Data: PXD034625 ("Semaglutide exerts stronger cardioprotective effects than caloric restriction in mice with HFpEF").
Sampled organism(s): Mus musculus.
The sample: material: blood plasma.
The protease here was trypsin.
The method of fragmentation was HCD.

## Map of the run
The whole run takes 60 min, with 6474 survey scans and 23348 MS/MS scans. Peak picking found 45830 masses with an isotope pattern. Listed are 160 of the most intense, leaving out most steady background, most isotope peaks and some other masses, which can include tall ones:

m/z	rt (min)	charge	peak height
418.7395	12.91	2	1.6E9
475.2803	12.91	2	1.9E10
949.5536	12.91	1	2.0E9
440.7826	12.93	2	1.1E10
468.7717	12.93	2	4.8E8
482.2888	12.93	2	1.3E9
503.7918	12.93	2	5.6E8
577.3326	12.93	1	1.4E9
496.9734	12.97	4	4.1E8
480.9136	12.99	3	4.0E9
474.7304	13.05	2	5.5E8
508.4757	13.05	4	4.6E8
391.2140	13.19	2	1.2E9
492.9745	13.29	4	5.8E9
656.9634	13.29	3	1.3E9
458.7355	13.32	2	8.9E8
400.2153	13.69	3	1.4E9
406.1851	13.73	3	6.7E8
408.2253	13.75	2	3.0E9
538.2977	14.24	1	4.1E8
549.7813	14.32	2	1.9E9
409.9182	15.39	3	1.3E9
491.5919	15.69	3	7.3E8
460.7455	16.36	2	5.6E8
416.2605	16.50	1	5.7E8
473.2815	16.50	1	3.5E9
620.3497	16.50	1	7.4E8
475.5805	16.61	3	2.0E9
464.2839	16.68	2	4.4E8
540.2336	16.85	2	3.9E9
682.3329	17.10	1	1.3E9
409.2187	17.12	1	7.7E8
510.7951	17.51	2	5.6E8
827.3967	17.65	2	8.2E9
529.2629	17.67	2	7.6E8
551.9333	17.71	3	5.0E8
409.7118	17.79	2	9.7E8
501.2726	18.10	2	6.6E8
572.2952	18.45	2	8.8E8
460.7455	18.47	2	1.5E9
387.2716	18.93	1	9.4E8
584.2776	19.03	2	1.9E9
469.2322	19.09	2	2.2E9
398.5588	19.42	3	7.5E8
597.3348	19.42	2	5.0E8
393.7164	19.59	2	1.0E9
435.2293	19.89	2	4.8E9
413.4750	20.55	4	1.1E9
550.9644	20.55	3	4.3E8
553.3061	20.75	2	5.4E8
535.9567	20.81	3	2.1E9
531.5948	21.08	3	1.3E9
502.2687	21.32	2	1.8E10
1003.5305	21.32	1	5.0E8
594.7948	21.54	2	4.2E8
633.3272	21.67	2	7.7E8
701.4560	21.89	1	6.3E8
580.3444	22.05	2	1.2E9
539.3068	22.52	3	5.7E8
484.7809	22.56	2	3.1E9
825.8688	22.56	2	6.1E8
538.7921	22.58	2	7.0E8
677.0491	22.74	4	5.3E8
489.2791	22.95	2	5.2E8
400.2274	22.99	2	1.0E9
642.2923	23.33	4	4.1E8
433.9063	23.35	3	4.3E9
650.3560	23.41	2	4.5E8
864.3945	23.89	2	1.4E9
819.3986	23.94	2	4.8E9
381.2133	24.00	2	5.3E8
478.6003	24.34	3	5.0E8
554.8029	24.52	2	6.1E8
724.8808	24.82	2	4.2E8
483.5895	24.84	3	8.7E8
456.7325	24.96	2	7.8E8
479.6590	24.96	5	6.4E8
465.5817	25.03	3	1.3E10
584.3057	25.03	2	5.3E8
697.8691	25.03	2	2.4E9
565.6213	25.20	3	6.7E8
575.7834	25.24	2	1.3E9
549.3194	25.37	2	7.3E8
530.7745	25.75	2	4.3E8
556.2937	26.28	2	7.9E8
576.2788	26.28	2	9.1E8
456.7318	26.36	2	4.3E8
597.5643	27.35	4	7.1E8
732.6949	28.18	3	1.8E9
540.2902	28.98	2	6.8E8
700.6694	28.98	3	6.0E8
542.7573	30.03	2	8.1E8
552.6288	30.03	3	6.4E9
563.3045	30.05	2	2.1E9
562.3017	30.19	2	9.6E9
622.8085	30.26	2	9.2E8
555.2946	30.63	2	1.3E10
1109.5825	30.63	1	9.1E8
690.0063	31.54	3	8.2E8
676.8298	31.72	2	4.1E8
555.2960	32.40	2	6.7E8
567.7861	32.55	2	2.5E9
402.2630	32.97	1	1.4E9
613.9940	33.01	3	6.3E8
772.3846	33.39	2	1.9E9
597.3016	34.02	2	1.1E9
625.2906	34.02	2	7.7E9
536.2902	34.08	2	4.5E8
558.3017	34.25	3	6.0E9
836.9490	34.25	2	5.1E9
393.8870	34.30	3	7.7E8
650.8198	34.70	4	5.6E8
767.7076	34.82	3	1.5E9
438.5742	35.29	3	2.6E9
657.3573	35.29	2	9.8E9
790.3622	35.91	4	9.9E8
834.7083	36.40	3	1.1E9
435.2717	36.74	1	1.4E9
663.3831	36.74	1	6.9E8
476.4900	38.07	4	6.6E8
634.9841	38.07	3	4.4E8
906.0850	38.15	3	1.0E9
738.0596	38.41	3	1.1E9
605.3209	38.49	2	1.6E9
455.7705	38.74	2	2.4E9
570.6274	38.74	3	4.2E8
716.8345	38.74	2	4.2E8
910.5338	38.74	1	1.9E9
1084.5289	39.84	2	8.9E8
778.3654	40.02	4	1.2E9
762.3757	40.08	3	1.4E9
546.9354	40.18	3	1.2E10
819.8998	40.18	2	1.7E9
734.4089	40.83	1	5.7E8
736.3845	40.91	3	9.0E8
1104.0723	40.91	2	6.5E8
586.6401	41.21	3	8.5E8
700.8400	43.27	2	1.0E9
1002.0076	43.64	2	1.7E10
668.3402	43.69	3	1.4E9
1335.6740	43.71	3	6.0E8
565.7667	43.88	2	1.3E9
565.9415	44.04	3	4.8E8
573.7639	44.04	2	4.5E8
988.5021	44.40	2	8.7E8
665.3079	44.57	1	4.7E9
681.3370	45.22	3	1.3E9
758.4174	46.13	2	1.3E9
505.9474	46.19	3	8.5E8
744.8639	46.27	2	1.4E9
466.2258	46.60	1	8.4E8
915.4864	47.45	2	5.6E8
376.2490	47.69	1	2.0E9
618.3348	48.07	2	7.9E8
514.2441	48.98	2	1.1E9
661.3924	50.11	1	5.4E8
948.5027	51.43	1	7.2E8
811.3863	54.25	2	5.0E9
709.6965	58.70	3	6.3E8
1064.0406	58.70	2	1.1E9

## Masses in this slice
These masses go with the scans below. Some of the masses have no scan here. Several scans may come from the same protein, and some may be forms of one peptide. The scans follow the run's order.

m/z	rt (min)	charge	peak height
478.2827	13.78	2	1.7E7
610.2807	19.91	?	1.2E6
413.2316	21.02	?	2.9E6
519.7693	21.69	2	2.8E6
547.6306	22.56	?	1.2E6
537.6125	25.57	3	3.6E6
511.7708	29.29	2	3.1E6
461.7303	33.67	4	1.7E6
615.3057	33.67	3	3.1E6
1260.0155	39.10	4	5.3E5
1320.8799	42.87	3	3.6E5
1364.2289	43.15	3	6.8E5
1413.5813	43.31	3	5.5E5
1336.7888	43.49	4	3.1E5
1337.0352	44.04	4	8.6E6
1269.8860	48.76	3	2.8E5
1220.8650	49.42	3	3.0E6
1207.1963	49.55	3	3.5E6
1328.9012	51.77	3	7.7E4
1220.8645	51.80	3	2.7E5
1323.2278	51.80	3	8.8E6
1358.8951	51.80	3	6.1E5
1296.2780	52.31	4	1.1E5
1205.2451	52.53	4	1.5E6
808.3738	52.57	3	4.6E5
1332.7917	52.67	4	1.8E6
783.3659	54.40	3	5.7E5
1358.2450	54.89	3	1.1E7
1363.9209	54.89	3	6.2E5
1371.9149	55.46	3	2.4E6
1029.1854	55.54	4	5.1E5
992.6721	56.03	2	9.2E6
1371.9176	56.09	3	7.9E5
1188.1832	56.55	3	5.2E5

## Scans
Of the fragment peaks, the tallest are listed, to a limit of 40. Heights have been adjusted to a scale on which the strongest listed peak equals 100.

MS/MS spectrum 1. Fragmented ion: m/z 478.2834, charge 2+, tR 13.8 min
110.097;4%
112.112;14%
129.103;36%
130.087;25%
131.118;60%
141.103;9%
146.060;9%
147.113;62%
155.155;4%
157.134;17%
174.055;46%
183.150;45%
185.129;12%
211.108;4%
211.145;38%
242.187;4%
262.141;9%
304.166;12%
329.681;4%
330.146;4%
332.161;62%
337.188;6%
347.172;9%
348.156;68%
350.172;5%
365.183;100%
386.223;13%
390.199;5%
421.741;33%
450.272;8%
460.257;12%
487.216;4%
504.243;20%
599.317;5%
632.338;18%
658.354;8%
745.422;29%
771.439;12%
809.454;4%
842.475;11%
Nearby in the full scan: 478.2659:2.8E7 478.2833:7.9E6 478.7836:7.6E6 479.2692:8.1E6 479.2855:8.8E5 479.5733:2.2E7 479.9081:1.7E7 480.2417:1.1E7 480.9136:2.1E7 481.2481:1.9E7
Annotated peaks: no assignments
Likeliest peptide: no reliable match

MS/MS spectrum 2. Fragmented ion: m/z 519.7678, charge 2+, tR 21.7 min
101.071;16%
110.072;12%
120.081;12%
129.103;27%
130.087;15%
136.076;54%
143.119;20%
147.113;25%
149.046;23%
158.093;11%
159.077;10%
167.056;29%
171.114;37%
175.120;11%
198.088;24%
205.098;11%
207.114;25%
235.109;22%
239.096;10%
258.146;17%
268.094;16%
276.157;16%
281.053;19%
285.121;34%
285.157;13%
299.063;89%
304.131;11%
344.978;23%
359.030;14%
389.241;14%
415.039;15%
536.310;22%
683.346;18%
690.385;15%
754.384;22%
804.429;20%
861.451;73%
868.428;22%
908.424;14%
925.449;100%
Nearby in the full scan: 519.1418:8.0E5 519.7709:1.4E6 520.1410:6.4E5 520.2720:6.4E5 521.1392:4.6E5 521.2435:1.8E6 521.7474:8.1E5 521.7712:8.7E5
Annotated peaks:
| m/z | ion |
|---|---|
| 147.113 | y1 +K |
| 276.157 | y2 +E |
| 389.241 | y3 +I |
| 536.310 | y4 +F |
| 683.346 | y5 +M(ox) |
| 754.384 | y6 +A |
| 868.428 | y7 +N |
| 925.449 | y8 +G |
| 171.114 | b2 +IG |
| 285.157 | b3 +N |
| 129.103 | y1-H2O |
| 130.087 | y1-NH3 |
| 258.146 | y2-H2O |
| 690.385 | y6-CH4SO |
| 804.429 | y7-CH4SO |
| 861.451 | y8-CH4SO |
| 908.424 | y8-NH3 |
| 143.119 | a2 |
| 120.081 | Imm-F |
Likeliest peptide: IGNAM(ox)FIEK (prob. 99%)

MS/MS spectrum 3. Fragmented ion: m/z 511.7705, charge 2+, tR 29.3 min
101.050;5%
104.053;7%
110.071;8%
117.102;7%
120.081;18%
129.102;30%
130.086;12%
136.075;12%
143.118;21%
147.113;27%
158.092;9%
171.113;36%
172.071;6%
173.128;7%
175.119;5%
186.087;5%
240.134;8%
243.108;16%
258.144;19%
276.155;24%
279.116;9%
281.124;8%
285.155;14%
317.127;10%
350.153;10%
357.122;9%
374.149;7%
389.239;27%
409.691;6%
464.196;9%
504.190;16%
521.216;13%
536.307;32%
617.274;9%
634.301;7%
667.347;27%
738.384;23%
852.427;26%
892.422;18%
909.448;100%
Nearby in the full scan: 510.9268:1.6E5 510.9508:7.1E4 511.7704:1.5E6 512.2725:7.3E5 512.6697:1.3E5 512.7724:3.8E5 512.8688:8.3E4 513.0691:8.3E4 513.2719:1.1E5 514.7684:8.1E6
Relative to scan 2, the neutral mass is about 15.99 Da lighter. Shared peaks include that scan's b2, b3, y1, y2, y3 and y4. Moved by the same mass: that scan's y5 to 667.347, y6 to 738.384, y7 to 852.427, y8 to 909.448.
Annotated peaks:
| m/z | ion |
|---|---|
| 147.113 | y1 +K |
| 276.155 | y2 +E |
| 389.239 | y3 +I |
| 536.307 | y4 +F |
| 667.347 | y5 +M |
| 738.384 | y6 +A |
| 852.427 | y7 +N |
| 909.448 | y8 +G |
| 171.113 | b2 +IG |
| 285.155 | b3 +N |
| 634.301 | b6 +AMF |
| 129.102 | y1-H2O |
| 130.086 | y1-NH3 |
| 258.144 | y2-H2O |
| 892.422 | y8-NH3 |
| 617.274 | b6-NH3 |
| 143.118 | a2 |
| 158.092 | int(NA-CO) |
| 172.071 | int(GN) |
| 186.087 | int(NA) |
| 243.108 | int(GNA) |
| 279.116 | int(MF) |
| 317.127 | int(NAM) |
| 350.153 | int(AMF) |
| 374.149 | int(GNAM) |
| 464.196 | int(NAMF) |
| 104.053 | Imm-M |
| 120.081 | Imm-F |
Likeliest peptide: IGNAMFIEK (prob. 99%)

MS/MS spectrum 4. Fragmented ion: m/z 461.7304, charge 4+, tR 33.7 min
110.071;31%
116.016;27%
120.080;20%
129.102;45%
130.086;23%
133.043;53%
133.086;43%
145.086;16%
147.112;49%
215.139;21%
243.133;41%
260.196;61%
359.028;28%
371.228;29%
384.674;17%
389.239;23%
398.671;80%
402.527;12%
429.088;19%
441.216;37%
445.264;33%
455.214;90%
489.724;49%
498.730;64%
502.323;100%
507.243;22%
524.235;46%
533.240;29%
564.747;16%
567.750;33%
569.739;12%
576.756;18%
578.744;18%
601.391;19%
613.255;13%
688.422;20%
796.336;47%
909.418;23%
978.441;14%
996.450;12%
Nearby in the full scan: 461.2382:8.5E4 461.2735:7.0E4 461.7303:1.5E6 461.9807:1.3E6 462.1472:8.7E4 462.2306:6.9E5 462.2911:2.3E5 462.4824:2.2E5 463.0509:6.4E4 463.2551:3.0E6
Annotated peaks:
| m/z | ion |
|---|---|
| 147.112 | y1 +K |
| 260.196 | y2 +L |
| 389.239 | y3 +E |
| 502.323 | y4 +L |
| 601.391 | y5 +V |
| 688.422 | y6 +S |
| 796.336 | b6 |
| 398.671 | b6^2 |
| 909.418 | b7 +L |
| 455.214 | b7^2 |
| 996.450 | b8 +S |
| 498.730 | b8^2 |
| 578.744 | b9^2 +C(cam) |
| 129.102 | y1-H2O |
| 130.086 | y1-NH3 |
| 371.228 | y3-H2O |
| 978.441 | b8-H2O |
| 489.724 | b8-H2O^2 |
| 569.739 | b9-H2O^2 |
| 613.255 | b10-H2O^2 |
| 215.139 | int(EL-CO) |
| 243.133 | int(EL) |
| 110.071 | Imm-H |
| 120.080 | Imm-F |
| 133.043 | Imm-C(cam) |
Likeliest peptide: HFRD(-h2o)EELSC(cam)SVLELK (prob. 50%); alternatively HFRDE(-h2o)ELSC(cam)SVLELK (prob. 20%); alternatively HFRDEE(-h2o)LSC(cam)SVLELK (prob. 20%); alternatively something unlisted (prob. 10%)
Too few site-determining ions to place the modification firmly.

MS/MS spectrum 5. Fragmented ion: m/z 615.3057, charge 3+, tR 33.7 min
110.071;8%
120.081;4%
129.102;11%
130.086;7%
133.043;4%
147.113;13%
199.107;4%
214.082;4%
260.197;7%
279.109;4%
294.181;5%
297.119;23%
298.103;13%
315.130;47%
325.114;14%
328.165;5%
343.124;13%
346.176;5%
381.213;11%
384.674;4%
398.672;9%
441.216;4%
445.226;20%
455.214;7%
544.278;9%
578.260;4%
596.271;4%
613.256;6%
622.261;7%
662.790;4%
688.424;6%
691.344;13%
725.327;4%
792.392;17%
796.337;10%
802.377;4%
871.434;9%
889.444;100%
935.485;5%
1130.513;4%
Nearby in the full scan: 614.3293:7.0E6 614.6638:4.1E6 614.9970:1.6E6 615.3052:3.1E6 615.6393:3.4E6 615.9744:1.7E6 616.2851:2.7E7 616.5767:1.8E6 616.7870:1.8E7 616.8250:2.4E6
Annotated peaks:
| m/z | ion |
|---|---|
| 147.113 | y1 +K |
| 260.197 | y2 +L |
| 688.424 | y6 |
| 935.485 | y8 +SC(cam) |
| 796.337 | b6 |
| 398.672 | b6^2 |
| 455.214 | b7^2 +L |
| 622.261 | b10^2 +SC(cam)S |
| 129.102 | y1-H2O |
| 130.086 | y1-NH3 |
| 613.256 | b10-H2O^2 |
| 662.790 | b11-H2O^2 |
| 110.071 | Imm-H |
| 120.081 | Imm-F |
| 133.043 | Imm-C(cam) |
Likeliest peptide: HFRD(-h2o)EELSC(cam)SVLELK (prob. 20%); alternatively HFRDE(-h2o)ELSC(cam)SVLELK (prob. 10%); alternatively HFRDEE(-h2o)LSC(cam)SVLELK (prob. 10%); alternatively something unlisted (prob. 60%)
Too few site-determining ions to place the modification firmly.

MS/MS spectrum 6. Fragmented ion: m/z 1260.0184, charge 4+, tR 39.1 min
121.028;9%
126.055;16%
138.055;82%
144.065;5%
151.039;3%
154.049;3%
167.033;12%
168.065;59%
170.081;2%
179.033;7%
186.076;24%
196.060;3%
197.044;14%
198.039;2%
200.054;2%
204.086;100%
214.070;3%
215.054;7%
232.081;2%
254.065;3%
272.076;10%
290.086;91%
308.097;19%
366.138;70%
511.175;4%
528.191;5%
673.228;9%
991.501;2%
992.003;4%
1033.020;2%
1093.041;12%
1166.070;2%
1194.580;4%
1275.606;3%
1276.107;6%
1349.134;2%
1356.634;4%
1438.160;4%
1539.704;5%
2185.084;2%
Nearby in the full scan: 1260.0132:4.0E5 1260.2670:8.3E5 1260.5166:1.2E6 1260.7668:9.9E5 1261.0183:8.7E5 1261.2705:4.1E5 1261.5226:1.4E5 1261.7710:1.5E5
Annotated peaks: no assignments
Likeliest peptide: not identified

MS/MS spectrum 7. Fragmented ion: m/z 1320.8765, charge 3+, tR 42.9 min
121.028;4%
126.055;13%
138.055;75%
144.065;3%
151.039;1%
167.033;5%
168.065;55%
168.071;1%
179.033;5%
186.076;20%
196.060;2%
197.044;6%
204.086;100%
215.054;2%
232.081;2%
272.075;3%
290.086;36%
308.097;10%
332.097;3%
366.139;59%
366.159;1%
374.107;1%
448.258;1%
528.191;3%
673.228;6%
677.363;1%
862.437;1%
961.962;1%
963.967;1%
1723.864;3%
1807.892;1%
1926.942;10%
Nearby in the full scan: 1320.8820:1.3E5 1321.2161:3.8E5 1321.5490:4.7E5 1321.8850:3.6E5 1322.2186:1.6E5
Annotated peaks: no assignments
Likeliest peptide: no reliable match

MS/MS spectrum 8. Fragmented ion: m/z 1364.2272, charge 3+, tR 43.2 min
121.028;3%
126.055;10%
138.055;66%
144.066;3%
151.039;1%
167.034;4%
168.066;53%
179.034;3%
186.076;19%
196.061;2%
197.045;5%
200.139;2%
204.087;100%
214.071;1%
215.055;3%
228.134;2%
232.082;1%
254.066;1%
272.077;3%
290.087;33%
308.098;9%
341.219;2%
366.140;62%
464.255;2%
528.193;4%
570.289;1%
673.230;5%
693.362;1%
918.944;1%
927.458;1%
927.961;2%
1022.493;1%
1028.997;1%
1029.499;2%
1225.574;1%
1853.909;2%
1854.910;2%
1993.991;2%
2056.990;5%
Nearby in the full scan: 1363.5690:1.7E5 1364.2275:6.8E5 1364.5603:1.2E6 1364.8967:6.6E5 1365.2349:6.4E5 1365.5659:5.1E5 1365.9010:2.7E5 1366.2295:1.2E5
Annotated peaks:
| m/z | ion |
|---|---|
| 464.255 | y4 |
| 693.362 | y6 +TQ |
| 1022.493 | y9 +SNQ |
| 228.134 | b2 +NL |
| 341.219 | b3 +I |
| 570.289 | b5 +ND |
| 200.139 | a2 |
| 138.055 | HexNAc fragment |
| 144.066 | HexNAc fragment |
| 168.066 | HexNAc-2H2O |
| 186.076 | HexNAc-H2O |
| 204.087 | HexNAc |
| 290.087 | NeuGc-H2O |
| 308.098 | NeuGc |
| 366.140 | HexHexNAc |
| 528.193 | Hex2HexNAc |
| 927.458 | Y0^2 |
| 1028.997 | Y1^2 |
| 1853.909 | Y0 |
| 2056.990 | Y1 |
| 927.961 | Y0^2 iso1 |
| 1029.499 | Y1^2 iso1 |
| 1854.910 | Y0 iso1 |
Likeliest peptide: NLINDYVSN(HexNAc4Hex5NeuGc2)QTQGM(ox)IK (prob. 90%)

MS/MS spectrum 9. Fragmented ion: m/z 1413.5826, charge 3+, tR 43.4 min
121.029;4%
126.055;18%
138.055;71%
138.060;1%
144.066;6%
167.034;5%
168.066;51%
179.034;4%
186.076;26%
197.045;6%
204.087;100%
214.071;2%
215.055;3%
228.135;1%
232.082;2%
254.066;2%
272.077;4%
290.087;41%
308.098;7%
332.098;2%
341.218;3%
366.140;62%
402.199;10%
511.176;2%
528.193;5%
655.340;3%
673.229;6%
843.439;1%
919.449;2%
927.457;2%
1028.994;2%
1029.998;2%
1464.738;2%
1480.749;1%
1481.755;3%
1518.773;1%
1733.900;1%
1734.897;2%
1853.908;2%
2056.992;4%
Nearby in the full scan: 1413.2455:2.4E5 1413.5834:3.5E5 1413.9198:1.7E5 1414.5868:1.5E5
Annotated peaks:
| m/z | ion |
|---|---|
| 228.135 | b2 +NL |
| 341.218 | b3 +I |
| 919.449 | b8 |
| 138.055 | HexNAc fragment |
| 144.066 | HexNAc fragment |
| 168.066 | HexNAc-2H2O |
| 186.076 | HexNAc-H2O |
| 204.087 | HexNAc |
| 366.140 | HexHexNAc |
| 528.193 | Hex2HexNAc |
| 927.457 | Y0^2 |
| 1028.994 | Y1^2 |
| 1853.908 | Y0 |
| 2056.992 | Y1 |
Likeliest peptide: NLINDYVSNQTQGM(ox)IK, glycosylated (about 2385 Da of glycan, composition uncertain) (prob. 90%)

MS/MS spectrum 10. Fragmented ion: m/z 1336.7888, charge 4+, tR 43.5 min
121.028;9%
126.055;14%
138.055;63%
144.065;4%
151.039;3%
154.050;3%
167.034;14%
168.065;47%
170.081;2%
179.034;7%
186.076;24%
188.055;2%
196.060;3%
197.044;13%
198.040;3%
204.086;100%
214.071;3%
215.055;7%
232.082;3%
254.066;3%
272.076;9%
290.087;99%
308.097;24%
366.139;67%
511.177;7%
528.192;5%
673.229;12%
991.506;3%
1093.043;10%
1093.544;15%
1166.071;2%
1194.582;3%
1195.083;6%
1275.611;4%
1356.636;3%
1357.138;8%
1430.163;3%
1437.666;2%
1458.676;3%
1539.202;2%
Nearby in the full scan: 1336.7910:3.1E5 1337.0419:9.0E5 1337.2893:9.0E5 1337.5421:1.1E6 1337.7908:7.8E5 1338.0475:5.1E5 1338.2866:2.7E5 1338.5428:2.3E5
Annotated peaks: no assignments
Likeliest peptide: none found

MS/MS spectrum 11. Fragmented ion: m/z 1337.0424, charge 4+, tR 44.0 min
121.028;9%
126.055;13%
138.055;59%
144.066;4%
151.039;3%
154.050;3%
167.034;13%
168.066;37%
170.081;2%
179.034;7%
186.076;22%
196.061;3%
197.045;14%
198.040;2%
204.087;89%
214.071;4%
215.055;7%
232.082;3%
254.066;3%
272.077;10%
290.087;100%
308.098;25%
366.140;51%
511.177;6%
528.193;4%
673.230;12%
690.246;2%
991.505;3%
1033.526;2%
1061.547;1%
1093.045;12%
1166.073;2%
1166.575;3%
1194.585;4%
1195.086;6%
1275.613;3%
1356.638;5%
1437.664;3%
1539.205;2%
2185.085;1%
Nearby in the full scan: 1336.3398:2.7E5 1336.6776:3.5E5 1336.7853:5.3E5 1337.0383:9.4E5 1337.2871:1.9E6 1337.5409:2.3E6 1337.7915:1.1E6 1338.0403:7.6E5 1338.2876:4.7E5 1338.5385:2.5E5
Annotated peaks: no assignments
Likeliest peptide: no peptide assigned

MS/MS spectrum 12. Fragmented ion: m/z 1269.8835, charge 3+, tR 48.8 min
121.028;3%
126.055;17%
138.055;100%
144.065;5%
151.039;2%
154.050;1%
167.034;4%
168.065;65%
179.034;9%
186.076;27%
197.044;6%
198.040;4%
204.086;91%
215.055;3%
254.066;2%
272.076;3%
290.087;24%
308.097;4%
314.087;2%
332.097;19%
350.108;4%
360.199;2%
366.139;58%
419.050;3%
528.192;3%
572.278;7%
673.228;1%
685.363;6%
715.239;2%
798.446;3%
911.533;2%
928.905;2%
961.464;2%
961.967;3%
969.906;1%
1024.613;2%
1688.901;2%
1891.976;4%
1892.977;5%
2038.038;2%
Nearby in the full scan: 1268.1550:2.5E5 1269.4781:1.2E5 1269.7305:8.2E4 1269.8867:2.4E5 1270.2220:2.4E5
Annotated peaks:
| m/z | ion |
|---|---|
| 360.199 | y3 +QGR |
| 572.278 | y5 +PD |
| 685.363 | y6 +L |
| 798.446 | y7 +I |
| 911.533 | y8 +L |
| 1024.613 | y9 +L |
| 138.055 | HexNAc fragment |
| 144.065 | HexNAc fragment |
| 168.065 | HexNAc-2H2O |
| 186.076 | HexNAc-H2O |
| 204.086 | HexNAc |
| 290.087 | NeuGc-H2O |
| 308.097 | NeuGc |
| 366.139 | HexHexNAc |
| 528.192 | Hex2HexNAc |
| 1688.901 | Y0 |
| 1891.976 | Y1 |
| 2038.038 | Y1+Fuc |
| 1892.977 | Y1 iso1 |
Likeliest peptide: YTGN(HexNAc5Hex4Fuc1NeuGc1)ASALLILPDQGR via the M+2 peak (prob. 90%)

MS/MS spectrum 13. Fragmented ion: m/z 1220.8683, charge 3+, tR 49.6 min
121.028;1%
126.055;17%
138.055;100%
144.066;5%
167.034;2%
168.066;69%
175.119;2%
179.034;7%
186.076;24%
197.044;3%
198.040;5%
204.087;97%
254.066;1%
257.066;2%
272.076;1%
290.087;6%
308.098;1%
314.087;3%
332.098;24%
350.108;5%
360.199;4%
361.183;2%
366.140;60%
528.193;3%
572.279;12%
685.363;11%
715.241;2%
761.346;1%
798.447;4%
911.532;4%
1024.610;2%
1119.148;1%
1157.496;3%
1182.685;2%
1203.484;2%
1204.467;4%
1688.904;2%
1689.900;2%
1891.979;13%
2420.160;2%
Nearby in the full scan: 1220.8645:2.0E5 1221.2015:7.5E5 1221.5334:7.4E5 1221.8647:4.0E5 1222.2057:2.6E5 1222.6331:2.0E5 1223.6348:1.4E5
Annotated peaks:
| m/z | ion |
|---|---|
| 175.119 | y1 +R |
| 360.199 | y3 +QG |
| 572.279 | y5 +PD |
| 685.363 | y6 +L |
| 798.447 | y7 +I |
| 911.532 | y8 +L |
| 1024.610 | y9 +L |
| 1182.685 | y11 +SA |
| 761.346 | b8-NH3 |
| 138.055 | HexNAc fragment |
| 144.066 | HexNAc fragment |
| 168.066 | HexNAc-2H2O |
| 186.076 | HexNAc-H2O |
| 204.087 | HexNAc |
| 290.087 | NeuGc-H2O |
| 308.098 | NeuGc |
| 366.140 | HexHexNAc |
| 528.193 | Hex2HexNAc |
| 1688.904 | Y0 |
| 1891.979 | Y1 |
| 1689.900 | Y0 iso1 |
Likeliest peptide: YTGN(HexNAc5Hex4NeuGc1)ASALLILPDQGR via the M+1 peak (prob. 90%)

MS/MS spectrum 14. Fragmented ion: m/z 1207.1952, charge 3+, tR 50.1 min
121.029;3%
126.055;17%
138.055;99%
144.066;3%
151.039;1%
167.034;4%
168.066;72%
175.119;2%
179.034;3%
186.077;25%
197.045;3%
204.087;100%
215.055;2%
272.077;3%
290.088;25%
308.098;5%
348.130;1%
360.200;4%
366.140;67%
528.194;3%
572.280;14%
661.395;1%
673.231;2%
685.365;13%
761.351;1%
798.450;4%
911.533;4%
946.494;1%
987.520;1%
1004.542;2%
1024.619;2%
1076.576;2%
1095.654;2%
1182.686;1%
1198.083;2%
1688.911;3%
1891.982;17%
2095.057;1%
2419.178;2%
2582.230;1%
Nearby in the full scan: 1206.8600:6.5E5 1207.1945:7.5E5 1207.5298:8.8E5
Annotated peaks:
| m/z | ion |
|---|---|
| 175.119 | y1 +R |
| 360.200 | y3 +QG |
| 572.280 | y5 +PD |
| 685.365 | y6 +L |
| 798.450 | y7 +I |
| 911.533 | y8 +L |
| 1024.619 | y9 +L |
| 1095.654 | y10 +A |
| 1182.686 | y11 +S |
| 1004.542 | b10 |
| 761.351 | b8-NH3 |
| 987.520 | b10-NH3 |
| 138.055 | HexNAc fragment |
| 144.066 | HexNAc fragment |
| 168.066 | HexNAc-2H2O |
| 186.077 | HexNAc-H2O |
| 204.087 | HexNAc |
| 290.088 | NeuGc-H2O |
| 308.098 | NeuGc |
| 366.140 | HexHexNAc |
| 528.194 | Hex2HexNAc |
| 946.494 | Y1^2 |
| 1688.911 | Y0 |
| 1891.982 | Y1 |
| 2095.057 | Y2 |
| 2419.178 | Y4 |
Likeliest peptide: YTGN(HexNAc4Hex5NeuGc1)ASALLILPDQGR via the M+1 peak (prob. 90%)

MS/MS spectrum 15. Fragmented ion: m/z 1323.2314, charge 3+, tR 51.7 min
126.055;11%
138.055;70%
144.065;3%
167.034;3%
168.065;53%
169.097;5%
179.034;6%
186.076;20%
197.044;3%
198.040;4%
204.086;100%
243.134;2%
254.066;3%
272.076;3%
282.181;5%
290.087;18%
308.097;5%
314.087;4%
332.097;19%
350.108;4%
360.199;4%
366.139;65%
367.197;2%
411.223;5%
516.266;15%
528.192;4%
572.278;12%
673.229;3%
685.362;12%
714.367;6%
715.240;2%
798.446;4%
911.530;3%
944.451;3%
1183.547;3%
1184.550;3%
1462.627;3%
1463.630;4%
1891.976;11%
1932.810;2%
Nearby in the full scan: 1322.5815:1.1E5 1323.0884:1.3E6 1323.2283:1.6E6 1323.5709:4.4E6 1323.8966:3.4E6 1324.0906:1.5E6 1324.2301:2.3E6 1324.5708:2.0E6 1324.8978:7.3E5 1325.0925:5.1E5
Annotated peaks: no assignments
Likeliest peptide: none found

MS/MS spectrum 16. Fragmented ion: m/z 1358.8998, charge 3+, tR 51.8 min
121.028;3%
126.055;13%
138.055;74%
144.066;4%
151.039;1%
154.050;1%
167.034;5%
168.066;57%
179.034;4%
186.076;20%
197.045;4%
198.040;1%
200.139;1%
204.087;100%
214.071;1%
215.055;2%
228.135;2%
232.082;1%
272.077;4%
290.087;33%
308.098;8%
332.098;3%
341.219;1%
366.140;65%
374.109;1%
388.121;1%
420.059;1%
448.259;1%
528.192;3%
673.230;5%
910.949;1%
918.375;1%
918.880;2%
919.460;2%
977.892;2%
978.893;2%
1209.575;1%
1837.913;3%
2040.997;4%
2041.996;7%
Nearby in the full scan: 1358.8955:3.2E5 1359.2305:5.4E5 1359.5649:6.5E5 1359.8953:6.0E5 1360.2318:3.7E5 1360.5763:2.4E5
Annotated peaks:
| m/z | ion |
|---|---|
| 448.259 | y4 |
| 228.135 | b2 +NL |
| 341.219 | b3 +I |
| 919.460 | b8 |
| 200.139 | a2 |
| 138.055 | HexNAc fragment |
| 144.066 | HexNAc fragment |
| 168.066 | HexNAc-2H2O |
| 186.076 | HexNAc-H2O |
| 204.087 | HexNAc |
| 290.087 | NeuGc-H2O |
| 308.098 | NeuGc |
| 366.140 | HexHexNAc |
| 528.192 | Hex2HexNAc |
| 1837.913 | Y0 |
| 2040.997 | Y1 |
| 2041.996 | Y1 iso1 |
Likeliest peptide: NLINDYVSN(HexNAc4Hex5NeuGc2)QTQGMIK (prob. 90%)

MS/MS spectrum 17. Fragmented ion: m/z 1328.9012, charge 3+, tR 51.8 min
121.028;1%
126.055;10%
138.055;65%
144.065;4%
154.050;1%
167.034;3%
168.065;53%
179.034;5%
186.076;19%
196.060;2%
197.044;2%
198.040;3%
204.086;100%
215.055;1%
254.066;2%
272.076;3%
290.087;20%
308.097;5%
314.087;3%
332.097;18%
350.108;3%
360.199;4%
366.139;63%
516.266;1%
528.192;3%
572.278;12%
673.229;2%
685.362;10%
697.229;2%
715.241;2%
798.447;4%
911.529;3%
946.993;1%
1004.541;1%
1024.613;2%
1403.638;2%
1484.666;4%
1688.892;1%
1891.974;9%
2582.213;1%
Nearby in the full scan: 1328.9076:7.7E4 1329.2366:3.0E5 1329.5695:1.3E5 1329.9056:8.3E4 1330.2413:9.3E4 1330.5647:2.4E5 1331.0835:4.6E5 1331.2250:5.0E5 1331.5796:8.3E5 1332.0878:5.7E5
Annotated peaks:
| m/z | ion |
|---|---|
| 360.199 | y3 +QGR |
| 572.278 | y5 +PD |
| 685.362 | y6 +L |
| 798.447 | y7 +I |
| 911.529 | y8 +L |
| 1024.613 | y9 +L |
| 1004.541 | b10 |
| 138.055 | HexNAc fragment |
| 144.065 | HexNAc fragment |
| 168.065 | HexNAc-2H2O |
| 186.076 | HexNAc-H2O |
| 204.086 | HexNAc |
| 290.087 | NeuGc-H2O |
| 308.097 | NeuGc |
| 366.139 | HexHexNAc |
| 528.192 | Hex2HexNAc |
| 1688.892 | Y0 |
| 1891.974 | Y1 |
Likeliest peptide: YTGN(HexNAc5Hex6NeuGc1)ASALLILPDQGR via the M+1 peak (prob. 90%)

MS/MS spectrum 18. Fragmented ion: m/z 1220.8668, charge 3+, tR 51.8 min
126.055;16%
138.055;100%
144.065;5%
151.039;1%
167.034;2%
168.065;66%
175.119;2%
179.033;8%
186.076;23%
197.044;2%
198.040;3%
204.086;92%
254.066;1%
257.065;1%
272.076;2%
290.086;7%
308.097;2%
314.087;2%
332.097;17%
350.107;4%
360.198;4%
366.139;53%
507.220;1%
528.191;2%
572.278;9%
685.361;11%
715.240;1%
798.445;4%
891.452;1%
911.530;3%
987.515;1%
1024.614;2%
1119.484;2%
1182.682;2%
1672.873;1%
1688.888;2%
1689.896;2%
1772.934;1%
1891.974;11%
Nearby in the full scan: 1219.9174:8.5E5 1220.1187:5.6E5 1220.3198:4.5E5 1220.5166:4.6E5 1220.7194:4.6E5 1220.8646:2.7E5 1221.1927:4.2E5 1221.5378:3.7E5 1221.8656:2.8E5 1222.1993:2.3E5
Annotated peaks:
| m/z | ion |
|---|---|
| 175.119 | y1 +R |
| 360.198 | y3 +QG |
| 572.278 | y5 +PD |
| 685.361 | y6 +L |
| 798.445 | y7 +I |
| 911.530 | y8 +L |
| 1024.614 | y9 +L |
| 1182.682 | y11 +SA |
| 507.220 | b5 |
| 891.452 | b9 |
| 987.515 | b10-NH3 |
| 138.055 | HexNAc fragment |
| 144.065 | HexNAc fragment |
| 168.065 | HexNAc-2H2O |
| 186.076 | HexNAc-H2O |
| 204.086 | HexNAc |
| 290.086 | NeuGc-H2O |
| 308.097 | NeuGc |
| 366.139 | HexHexNAc |
| 528.191 | Hex2HexNAc |
| 1688.888 | Y0 |
| 1891.974 | Y1 |
| 1689.896 | Y0 iso1 |
Likeliest peptide: YTGN(HexNAc5Hex4NeuGc1)ASALLILPDQGR via the M+1 peak (prob. 90%)

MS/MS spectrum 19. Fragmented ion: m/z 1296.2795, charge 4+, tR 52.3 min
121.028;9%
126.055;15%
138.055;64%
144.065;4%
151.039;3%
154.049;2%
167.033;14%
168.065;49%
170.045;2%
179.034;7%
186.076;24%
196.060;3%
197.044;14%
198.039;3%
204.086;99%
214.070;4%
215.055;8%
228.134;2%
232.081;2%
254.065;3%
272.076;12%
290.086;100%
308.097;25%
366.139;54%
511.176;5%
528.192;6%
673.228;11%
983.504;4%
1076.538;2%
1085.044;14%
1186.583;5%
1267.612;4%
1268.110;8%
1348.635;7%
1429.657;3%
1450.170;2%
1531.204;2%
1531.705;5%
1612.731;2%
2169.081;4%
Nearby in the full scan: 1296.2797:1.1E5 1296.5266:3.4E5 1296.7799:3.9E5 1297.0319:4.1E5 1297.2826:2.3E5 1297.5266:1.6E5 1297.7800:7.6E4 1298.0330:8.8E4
Annotated peaks: no assignments
Likeliest peptide: unidentified

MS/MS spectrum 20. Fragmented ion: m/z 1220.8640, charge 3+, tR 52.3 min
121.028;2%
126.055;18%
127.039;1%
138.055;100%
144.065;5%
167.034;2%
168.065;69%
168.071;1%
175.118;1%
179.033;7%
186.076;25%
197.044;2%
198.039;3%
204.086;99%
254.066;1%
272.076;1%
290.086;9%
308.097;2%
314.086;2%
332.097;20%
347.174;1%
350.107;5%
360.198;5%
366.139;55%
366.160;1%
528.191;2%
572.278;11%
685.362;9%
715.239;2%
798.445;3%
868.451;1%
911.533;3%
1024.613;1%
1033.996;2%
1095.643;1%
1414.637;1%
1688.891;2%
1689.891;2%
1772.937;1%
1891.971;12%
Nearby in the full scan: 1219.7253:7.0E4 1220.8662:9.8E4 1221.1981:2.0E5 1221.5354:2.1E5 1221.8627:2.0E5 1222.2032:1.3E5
Annotated peaks:
| m/z | ion |
|---|---|
| 175.118 | y1 +R |
| 360.198 | y3 +QG |
| 572.278 | y5 +PD |
| 685.362 | y6 +L |
| 798.445 | y7 +I |
| 911.533 | y8 +L |
| 1024.613 | y9 +L |
| 1095.643 | y10 +A |
| 138.055 | HexNAc fragment |
| 144.065 | HexNAc fragment |
| 168.065 | HexNAc-2H2O |
| 186.076 | HexNAc-H2O |
| 204.086 | HexNAc |
| 290.086 | NeuGc-H2O |
| 308.097 | NeuGc |
| 366.139 | HexHexNAc |
| 528.191 | Hex2HexNAc |
| 1688.891 | Y0 |
| 1891.971 | Y1 |
| 1689.891 | Y0 iso1 |
Likeliest peptide: YTGN(HexNAc5Hex4NeuGc1)ASALLILPDQGR via the M+1 peak (prob. 90%)

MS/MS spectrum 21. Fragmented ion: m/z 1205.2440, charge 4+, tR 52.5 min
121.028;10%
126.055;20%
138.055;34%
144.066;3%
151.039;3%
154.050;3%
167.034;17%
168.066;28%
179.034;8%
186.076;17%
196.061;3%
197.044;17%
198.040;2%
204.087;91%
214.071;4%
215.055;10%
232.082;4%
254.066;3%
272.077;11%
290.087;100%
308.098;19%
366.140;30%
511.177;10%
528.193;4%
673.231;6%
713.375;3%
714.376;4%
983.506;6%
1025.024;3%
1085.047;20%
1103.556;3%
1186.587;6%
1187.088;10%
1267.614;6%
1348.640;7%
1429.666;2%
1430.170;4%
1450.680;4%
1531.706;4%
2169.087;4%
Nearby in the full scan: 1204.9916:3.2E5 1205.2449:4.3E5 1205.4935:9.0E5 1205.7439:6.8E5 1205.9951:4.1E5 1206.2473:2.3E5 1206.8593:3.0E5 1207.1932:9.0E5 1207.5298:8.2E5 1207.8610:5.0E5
Annotated peaks: no assignments
Likeliest peptide: unidentified

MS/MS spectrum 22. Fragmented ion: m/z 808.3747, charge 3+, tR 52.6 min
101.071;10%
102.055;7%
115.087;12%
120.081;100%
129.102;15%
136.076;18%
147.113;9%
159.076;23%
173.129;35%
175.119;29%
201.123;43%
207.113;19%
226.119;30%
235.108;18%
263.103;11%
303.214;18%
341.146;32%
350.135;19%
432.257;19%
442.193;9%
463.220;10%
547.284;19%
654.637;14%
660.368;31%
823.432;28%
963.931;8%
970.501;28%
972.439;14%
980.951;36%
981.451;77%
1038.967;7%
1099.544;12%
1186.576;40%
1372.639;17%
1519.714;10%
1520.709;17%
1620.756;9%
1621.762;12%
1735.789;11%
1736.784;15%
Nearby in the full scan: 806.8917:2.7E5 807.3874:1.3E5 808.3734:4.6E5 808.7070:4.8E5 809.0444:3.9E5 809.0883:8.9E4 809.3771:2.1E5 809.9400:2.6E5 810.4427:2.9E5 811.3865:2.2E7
Annotated peaks:
| m/z | ion |
|---|---|
| 175.119 | y1 +R |
| 303.214 | y2 +K |
| 432.257 | y3 +E |
| 547.284 | y4 +D |
| 660.368 | y5 +L |
| 823.432 | y6 +Y |
| 970.501 | y7 +F |
| 1099.544 | y8 +E |
| 1186.576 | y9 +S |
| 1372.639 | y10 +E(cam) |
| 1519.714 | y11 +F |
| 1620.756 | y12 +T |
| 1735.789 | y13 +D |
| 980.951 | y15^2 +PQ |
| 201.123 | b2 +IS |
| 463.220 | b4 +FD |
| 972.439 | y15-NH3^2 |
| 173.129 | a2 |
| 207.113 | int(SF-CO) |
| 226.119 | int(PQ) |
| 235.108 | int(SF) |
| 263.103 | int(FD) |
| 341.146 | int(DPQ) |
| 350.135 | int(SFD) |
| 442.193 | int(PQDT) |
| 101.071 | Imm-Q |
| 102.055 | Imm-E |
| 120.081 | Imm-F |
| 136.076 | Imm-Y |
| 981.451 | y15^2 iso1 |
| 1520.709 | y11 iso1 |
| 1621.762 | y12 iso1 |
| 1736.784 | y13 iso1 |
Likeliest peptide: ISFDPQDTFE(cam)SEFYLDEKR (prob. 90%)

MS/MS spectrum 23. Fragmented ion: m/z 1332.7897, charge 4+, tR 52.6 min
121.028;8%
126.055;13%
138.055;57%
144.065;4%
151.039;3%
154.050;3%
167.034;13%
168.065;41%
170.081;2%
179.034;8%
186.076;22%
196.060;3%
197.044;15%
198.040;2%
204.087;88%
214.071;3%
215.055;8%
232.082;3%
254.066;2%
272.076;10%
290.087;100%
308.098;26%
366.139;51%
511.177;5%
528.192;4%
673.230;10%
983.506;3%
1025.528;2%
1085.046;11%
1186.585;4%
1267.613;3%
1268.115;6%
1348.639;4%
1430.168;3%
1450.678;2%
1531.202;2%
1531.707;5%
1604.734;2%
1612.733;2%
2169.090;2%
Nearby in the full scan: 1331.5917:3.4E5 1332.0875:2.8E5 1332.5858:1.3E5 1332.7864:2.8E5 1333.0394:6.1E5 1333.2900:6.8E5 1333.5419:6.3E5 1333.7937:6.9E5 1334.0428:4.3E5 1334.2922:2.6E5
Annotated peaks: no assignments
Likeliest peptide: unknown

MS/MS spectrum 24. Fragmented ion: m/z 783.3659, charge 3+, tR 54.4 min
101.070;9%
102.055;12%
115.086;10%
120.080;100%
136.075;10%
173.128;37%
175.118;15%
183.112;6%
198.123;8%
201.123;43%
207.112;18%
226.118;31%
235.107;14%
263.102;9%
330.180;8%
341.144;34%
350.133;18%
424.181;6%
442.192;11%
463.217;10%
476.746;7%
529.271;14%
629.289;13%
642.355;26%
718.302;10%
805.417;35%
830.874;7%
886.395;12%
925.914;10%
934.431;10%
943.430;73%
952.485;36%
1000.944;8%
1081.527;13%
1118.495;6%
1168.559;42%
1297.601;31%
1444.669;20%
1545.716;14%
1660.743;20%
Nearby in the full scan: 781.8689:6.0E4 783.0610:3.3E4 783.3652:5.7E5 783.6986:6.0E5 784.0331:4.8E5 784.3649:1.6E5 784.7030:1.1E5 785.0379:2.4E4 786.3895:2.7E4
Relative to scan 22, this peptide measures about 75.03 Da lighter. The peaks in common include that scan's b2, b4 and y1. Moved by the same mass, divided by the ion's charge: that scan's y10 to 1297.601, y11 to 1444.669, y12 to 1545.716, y13 to 1660.743, y15^2 to 943.430.
Annotated peaks:
| m/z | ion |
|---|---|
| 175.118 | y1 +R |
| 529.271 | y4 +D(-h2o)EK |
| 642.355 | y5 +L |
| 805.417 | y6 +Y |
| 952.485 | y7 +F |
| 476.746 | y7^2 |
| 1081.527 | y8 +E |
| 1168.559 | y9 +S |
| 1297.601 | y10 +E |
| 1444.669 | y11 +F |
| 1545.716 | y12 +T |
| 1660.743 | y13 +D |
| 830.874 | y13^2 |
| 943.430 | y15^2 +PQ |
| 1000.944 | y16^2 +D |
| 201.123 | b2 +IS |
| 463.217 | b4 +FD |
| 934.431 | y15-H2O^2 |
| 183.112 | b2-H2O |
| 330.180 | b3-H2O |
| 886.395 | b8-H2O |
| 173.128 | a2 |
| 198.123 | int(PQ-CO) |
| 207.112 | int(SF-CO) |
| 226.118 | int(PQ) |
| 235.107 | int(SF) |
| 263.102 | int(FD) |
| 341.144 | int(DPQ) |
| 350.133 | int(SFD) |
| 442.192 | int(PQDT) |
| 718.302 | int(PQDTFE) |
| 101.070 | Imm-Q |
| 102.055 | Imm-E |
| 120.080 | Imm-F |
| 136.075 | Imm-Y |
Likeliest peptide: ISFDPQDTFESEFYLD(-h2o)EKR (prob. 65%); alternatively ISFDPQDTFESEFYLDE(-h2o)KR (prob. 25%)
Too few site-determining ions to place the modification firmly.

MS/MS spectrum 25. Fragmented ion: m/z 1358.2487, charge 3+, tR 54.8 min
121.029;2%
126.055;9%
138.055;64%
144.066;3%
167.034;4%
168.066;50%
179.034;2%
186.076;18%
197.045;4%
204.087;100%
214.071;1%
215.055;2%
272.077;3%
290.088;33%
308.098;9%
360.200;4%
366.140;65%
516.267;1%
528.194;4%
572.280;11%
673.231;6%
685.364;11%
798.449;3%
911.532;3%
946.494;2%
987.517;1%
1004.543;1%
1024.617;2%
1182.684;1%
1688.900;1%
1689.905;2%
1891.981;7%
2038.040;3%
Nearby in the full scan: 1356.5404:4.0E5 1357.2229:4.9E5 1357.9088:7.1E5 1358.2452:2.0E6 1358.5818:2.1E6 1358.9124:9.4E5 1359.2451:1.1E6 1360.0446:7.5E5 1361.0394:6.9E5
Annotated peaks:
| m/z | ion |
|---|---|
| 360.200 | y3 +QGR |
| 572.280 | y5 +PD |
| 685.364 | y6 +L |
| 798.449 | y7 +I |
| 911.532 | y8 +L |
| 1024.617 | y9 +L |
| 1182.684 | y11 +SA |
| 1004.543 | b10 |
| 987.517 | b10-NH3 |
| 138.055 | HexNAc fragment |
| 144.066 | HexNAc fragment |
| 168.066 | HexNAc-2H2O |
| 186.076 | HexNAc-H2O |
| 204.087 | HexNAc |
| 290.088 | NeuGc-H2O |
| 308.098 | NeuGc |
| 366.140 | HexHexNAc |
| 528.194 | Hex2HexNAc |
| 946.494 | Y1^2 |
| 1688.900 | Y0 |
| 1891.981 | Y1 |
| 2038.040 | Y1+Fuc |
| 1689.905 | Y0 iso1 |
Likeliest peptide: YTGN(HexNAc4Hex5Fuc1NeuGc2)ASALLILPDQGR via the M+1 peak (prob. 90%)

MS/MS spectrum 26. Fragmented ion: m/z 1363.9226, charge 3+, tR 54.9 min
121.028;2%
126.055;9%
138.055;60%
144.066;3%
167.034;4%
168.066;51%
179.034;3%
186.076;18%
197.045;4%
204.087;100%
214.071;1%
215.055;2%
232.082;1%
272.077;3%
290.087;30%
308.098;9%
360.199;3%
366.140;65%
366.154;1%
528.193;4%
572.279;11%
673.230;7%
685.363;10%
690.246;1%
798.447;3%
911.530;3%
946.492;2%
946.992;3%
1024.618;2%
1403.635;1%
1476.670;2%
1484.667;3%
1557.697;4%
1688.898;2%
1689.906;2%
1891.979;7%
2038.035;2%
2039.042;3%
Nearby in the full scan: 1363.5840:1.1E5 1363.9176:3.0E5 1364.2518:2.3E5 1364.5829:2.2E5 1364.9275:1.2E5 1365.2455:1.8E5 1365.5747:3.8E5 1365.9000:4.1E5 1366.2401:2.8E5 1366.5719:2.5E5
Annotated peaks:
| m/z | ion |
|---|---|
| 360.199 | y3 +QGR |
| 572.279 | y5 +PD |
| 685.363 | y6 +L |
| 798.447 | y7 +I |
| 911.530 | y8 +L |
| 1024.618 | y9 +L |
| 138.055 | HexNAc fragment |
| 144.066 | HexNAc fragment |
| 168.066 | HexNAc-2H2O |
| 186.076 | HexNAc-H2O |
| 204.087 | HexNAc |
| 290.087 | NeuGc-H2O |
| 308.098 | NeuGc |
| 366.140 | HexHexNAc |
| 528.193 | Hex2HexNAc |
| 946.492 | Y1^2 |
| 1688.898 | Y0 |
| 1891.979 | Y1 |
| 2038.035 | Y1+Fuc |
| 946.992 | Y1^2 iso1 |
| 1689.906 | Y0 iso1 |
| 2039.042 | Y1+Fuc iso1 |
Likeliest peptide: YTGN(HexNAc4Hex7Fuc1NeuGc1)ASALLILPDQGR via the M+1 peak (prob. 90%)

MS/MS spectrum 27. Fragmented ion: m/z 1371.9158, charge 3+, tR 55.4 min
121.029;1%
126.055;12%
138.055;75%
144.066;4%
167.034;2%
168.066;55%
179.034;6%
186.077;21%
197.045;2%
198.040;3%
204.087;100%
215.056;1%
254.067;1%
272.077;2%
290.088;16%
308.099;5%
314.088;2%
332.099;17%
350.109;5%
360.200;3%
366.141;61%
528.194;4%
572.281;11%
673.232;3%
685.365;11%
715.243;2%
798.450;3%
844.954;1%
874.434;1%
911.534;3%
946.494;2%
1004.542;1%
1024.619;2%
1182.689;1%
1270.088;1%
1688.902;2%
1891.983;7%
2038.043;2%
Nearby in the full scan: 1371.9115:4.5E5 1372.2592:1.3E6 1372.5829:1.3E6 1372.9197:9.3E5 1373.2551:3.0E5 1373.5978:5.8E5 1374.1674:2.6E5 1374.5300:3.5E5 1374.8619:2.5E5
Annotated peaks:
| m/z | ion |
|---|---|
| 360.200 | y3 +QGR |
| 572.281 | y5 +PD |
| 685.365 | y6 +L |
| 798.450 | y7 +I |
| 911.534 | y8 +L |
| 1024.619 | y9 +L |
| 1182.689 | y11 +SA |
| 1004.542 | b10 |
| 874.434 | b9-NH3 |
| 138.055 | HexNAc fragment |
| 144.066 | HexNAc fragment |
| 168.066 | HexNAc-2H2O |
| 186.077 | HexNAc-H2O |
| 204.087 | HexNAc |
| 290.088 | NeuGc-H2O |
| 308.099 | NeuGc |
| 366.141 | HexHexNAc |
| 528.194 | Hex2HexNAc |
| 844.954 | Y0^2 |
| 946.494 | Y1^2 |
| 1688.902 | Y0 |
| 1891.983 | Y1 |
| 2038.043 | Y1+Fuc |
Likeliest peptide: YTGN(HexNAc5Hex4Fuc1NeuGc2)ASALLILPDQGR via the M+1 peak (prob. 90%)

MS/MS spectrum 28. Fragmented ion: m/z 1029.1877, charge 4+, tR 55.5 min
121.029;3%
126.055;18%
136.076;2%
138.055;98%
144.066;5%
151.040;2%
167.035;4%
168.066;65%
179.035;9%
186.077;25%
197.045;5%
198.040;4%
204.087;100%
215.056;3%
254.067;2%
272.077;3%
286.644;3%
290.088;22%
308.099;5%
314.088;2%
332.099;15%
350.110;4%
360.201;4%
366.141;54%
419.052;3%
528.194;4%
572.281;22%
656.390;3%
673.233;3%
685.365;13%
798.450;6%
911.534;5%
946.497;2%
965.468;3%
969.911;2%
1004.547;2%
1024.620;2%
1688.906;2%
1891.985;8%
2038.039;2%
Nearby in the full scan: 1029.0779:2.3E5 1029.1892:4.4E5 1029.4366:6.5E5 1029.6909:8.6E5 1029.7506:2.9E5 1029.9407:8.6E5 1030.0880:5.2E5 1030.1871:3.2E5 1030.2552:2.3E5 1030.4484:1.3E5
Annotated peaks:
| m/z | ion |
|---|---|
| 360.201 | y3 +QGR |
| 572.281 | y5 +PD |
| 286.644 | y5^2 |
| 685.365 | y6 +L |
| 798.450 | y7 +I |
| 911.534 | y8 +L |
| 1024.620 | y9 +L |
| 1004.547 | b10 |
| 138.055 | HexNAc fragment |
| 144.066 | HexNAc fragment |
| 168.066 | HexNAc-2H2O |
| 186.077 | HexNAc-H2O |
| 204.087 | HexNAc |
| 290.088 | NeuGc-H2O |
| 308.099 | NeuGc |
| 366.141 | HexHexNAc |
| 528.194 | Hex2HexNAc |
| 946.497 | Y1^2 |
| 1688.906 | Y0 |
| 1891.985 | Y1 |
| 2038.039 | Y1+Fuc |
| 136.076 | Imm-Y |
Likeliest peptide: YTGN(HexNAc5Hex4Fuc1NeuGc2)ASALLILPDQGR via the M+1 peak (prob. 90%)

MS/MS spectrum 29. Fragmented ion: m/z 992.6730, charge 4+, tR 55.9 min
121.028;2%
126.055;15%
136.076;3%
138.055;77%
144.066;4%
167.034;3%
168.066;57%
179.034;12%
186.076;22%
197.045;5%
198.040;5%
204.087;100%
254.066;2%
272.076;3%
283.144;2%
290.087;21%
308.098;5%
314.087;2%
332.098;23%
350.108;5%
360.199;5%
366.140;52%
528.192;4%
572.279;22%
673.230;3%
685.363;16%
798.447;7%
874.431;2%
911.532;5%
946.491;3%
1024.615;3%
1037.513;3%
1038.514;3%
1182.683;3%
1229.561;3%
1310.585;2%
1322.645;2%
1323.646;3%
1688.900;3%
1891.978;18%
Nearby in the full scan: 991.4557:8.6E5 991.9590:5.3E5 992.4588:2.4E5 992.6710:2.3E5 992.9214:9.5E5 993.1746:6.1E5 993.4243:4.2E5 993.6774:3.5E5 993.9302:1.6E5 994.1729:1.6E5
Annotated peaks:
| m/z | ion |
|---|---|
| 360.199 | y3 +QGR |
| 572.279 | y5 +PD |
| 685.363 | y6 +L |
| 798.447 | y7 +I |
| 911.532 | y8 +L |
| 1024.615 | y9 +L |
| 1182.683 | y11 +SA |
| 874.431 | b9-NH3 |
| 138.055 | HexNAc fragment |
| 144.066 | HexNAc fragment |
| 168.066 | HexNAc-2H2O |
| 186.076 | HexNAc-H2O |
| 204.087 | HexNAc |
| 290.087 | NeuGc-H2O |
| 308.098 | NeuGc |
| 366.140 | HexHexNAc |
| 528.192 | Hex2HexNAc |
| 946.491 | Y1^2 |
| 1688.900 | Y0 |
| 1891.978 | Y1 |
| 136.076 | Imm-Y |
Likeliest peptide: YTGN(HexNAc5Hex4NeuGc2)ASALLILPDQGR via the M+1 peak (prob. 90%)

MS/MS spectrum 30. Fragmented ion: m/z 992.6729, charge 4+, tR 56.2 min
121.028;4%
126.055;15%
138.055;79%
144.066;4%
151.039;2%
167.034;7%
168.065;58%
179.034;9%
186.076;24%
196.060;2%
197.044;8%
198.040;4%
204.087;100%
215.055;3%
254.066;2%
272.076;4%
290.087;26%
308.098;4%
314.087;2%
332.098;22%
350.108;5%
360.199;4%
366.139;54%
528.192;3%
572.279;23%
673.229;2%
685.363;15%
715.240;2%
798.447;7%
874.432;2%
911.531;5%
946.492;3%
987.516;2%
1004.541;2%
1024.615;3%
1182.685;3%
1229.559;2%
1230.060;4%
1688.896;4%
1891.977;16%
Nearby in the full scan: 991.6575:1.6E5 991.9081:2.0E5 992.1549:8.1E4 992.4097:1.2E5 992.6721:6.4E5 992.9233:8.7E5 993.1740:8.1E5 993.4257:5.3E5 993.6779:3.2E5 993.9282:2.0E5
Annotated peaks:
| m/z | ion |
|---|---|
| 360.199 | y3 +QGR |
| 572.279 | y5 +PD |
| 685.363 | y6 +L |
| 798.447 | y7 +I |
| 911.531 | y8 +L |
| 1024.615 | y9 +L |
| 1182.685 | y11 +SA |
| 1004.541 | b10 |
| 874.432 | b9-NH3 |
| 987.516 | b10-NH3 |
| 138.055 | HexNAc fragment |
| 144.066 | HexNAc fragment |
| 168.065 | HexNAc-2H2O |
| 186.076 | HexNAc-H2O |
| 204.087 | HexNAc |
| 290.087 | NeuGc-H2O |
| 308.098 | NeuGc |
| 366.139 | HexHexNAc |
| 528.192 | Hex2HexNAc |
| 946.492 | Y1^2 |
| 1688.896 | Y0 |
| 1891.977 | Y1 |
Likeliest peptide: YTGN(HexNAc5Hex4NeuGc2)ASALLILPDQGR via the M+1 peak (prob. 90%)

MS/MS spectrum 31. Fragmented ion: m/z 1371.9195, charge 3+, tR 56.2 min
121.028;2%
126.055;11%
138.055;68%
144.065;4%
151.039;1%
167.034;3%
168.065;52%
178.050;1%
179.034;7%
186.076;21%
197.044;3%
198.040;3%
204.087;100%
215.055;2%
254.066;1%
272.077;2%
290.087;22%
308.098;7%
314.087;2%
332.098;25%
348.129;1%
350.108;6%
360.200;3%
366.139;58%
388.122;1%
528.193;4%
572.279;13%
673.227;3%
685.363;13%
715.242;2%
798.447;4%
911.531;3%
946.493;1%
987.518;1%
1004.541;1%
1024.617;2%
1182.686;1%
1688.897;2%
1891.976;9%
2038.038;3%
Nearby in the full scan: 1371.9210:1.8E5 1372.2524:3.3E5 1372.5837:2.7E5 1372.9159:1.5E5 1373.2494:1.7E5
Annotated peaks:
| m/z | ion |
|---|---|
| 360.200 | y3 +QGR |
| 572.279 | y5 +PD |
| 685.363 | y6 +L |
| 798.447 | y7 +I |
| 911.531 | y8 +L |
| 1024.617 | y9 +L |
| 1182.686 | y11 +SA |
| 1004.541 | b10 |
| 987.518 | b10-NH3 |
| 138.055 | HexNAc fragment |
| 144.065 | HexNAc fragment |
| 168.065 | HexNAc-2H2O |
| 186.076 | HexNAc-H2O |
| 204.087 | HexNAc |
| 290.087 | NeuGc-H2O |
| 308.098 | NeuGc |
| 366.139 | HexHexNAc |
| 528.193 | Hex2HexNAc |
| 946.493 | Y1^2 |
| 1688.897 | Y0 |
| 1891.976 | Y1 |
| 2038.038 | Y1+Fuc |
Likeliest peptide: YTGN(HexNAc5Hex4Fuc1NeuGc2)ASALLILPDQGR via the M+1 peak (prob. 90%)

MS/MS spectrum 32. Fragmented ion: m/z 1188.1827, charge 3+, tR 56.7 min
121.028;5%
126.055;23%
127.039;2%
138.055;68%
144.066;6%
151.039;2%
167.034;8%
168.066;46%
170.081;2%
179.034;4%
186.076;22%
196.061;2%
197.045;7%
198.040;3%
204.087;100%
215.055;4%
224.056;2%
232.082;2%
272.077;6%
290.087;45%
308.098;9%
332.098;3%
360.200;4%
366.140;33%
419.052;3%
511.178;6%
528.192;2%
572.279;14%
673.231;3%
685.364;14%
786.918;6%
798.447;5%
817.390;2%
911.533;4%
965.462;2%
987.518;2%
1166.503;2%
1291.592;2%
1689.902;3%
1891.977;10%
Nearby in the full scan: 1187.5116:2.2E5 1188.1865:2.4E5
Annotated peaks: no assignments
Likeliest peptide: unassigned

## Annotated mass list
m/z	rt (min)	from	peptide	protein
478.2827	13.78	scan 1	unknown	-
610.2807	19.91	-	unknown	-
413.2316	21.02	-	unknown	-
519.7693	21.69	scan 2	IGNAM(ox)FIEK	Serpina3k (or a close relative)
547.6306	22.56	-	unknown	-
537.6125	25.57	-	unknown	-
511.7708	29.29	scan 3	IGNAMFIEK	Serpina3k (or a close relative)
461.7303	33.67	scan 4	HFRD(-h2o)EELSC(cam)SVLELK (site uncertain)	Serpina3k (or a close relative)
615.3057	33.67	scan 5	HFRD(-h2o)EELSC(cam)SVLELK (only a guess)	Serpina3k (or a close relative), if the peptide is right
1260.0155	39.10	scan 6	unknown	-
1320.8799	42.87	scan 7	unknown	-
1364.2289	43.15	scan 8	NLINDYVSN(HexNAc4Hex5NeuGc2)QTQGM(ox)IK	Serpina3k
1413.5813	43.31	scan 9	NLINDYVSNQTQGM(ox)IK carrying about 2385 Da of N-glycan of unsettled composition	Serpina3k
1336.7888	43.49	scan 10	unknown	-
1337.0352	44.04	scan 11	unknown	-
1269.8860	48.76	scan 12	YTGN(HexNAc5Hex4Fuc1NeuGc1)ASALLILPDQGR via the M+2 peak	Serpina3k
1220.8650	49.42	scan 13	YTGN(HexNAc5Hex4NeuGc1)ASALLILPDQGR via the M+1 peak	Serpina3k
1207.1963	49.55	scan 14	YTGN(HexNAc4Hex5NeuGc1)ASALLILPDQGR via the M+1 peak	Serpina3k
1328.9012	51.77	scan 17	YTGN(HexNAc5Hex6NeuGc1)ASALLILPDQGR via the M+1 peak	Serpina3k
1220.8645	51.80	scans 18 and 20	YTGN(HexNAc5Hex4NeuGc1)ASALLILPDQGR via the M+1 peak	Serpina3k
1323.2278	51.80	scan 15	unknown	-
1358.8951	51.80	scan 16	NLINDYVSN(HexNAc4Hex5NeuGc2)QTQGMIK	Serpina3k
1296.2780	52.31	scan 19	unknown	-
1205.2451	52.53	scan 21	unknown	-
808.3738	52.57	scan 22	ISFDPQDTFE(cam)SEFYLDEKR	Serpina3k (or a close relative)
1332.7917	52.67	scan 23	unknown	-
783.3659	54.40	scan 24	ISFDPQDTFESEFYLD(-h2o)EKR (site uncertain)	Serpina3k (or a close relative)
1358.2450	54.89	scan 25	YTGN(HexNAc4Hex5Fuc1NeuGc2)ASALLILPDQGR via the M+1 peak	Serpina3k
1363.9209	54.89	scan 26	YTGN(HexNAc4Hex7Fuc1NeuGc1)ASALLILPDQGR via the M+1 peak	Serpina3k
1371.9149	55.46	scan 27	YTGN(HexNAc5Hex4Fuc1NeuGc2)ASALLILPDQGR via the M+1 peak	Serpina3k
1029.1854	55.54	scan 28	YTGN(HexNAc5Hex4Fuc1NeuGc2)ASALLILPDQGR via the M+1 peak	Serpina3k
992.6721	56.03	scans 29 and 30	YTGN(HexNAc5Hex4NeuGc2)ASALLILPDQGR via the M+1 peak	Serpina3k
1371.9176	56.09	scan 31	YTGN(HexNAc5Hex4Fuc1NeuGc2)ASALLILPDQGR via the M+1 peak	Serpina3k
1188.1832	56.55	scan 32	unknown	-

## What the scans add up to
- Scans 2, 3, 4, 8, 9, 12, 13, 14, 16, 17, 18, 20, 22, 24, 25, 26, 27, 28, 29, 30 and 31: 5 peptides of Serine (or cysteine) peptidase inhibitor, clade A, member 3K (Serpina3k, A0A0R4J0I1). These scans cover residues 136-144, 177-192, 218-236 and 252-282 of its 418 residues. 3 of the peptides could also come from a close relative. Scan 5 may belong here too.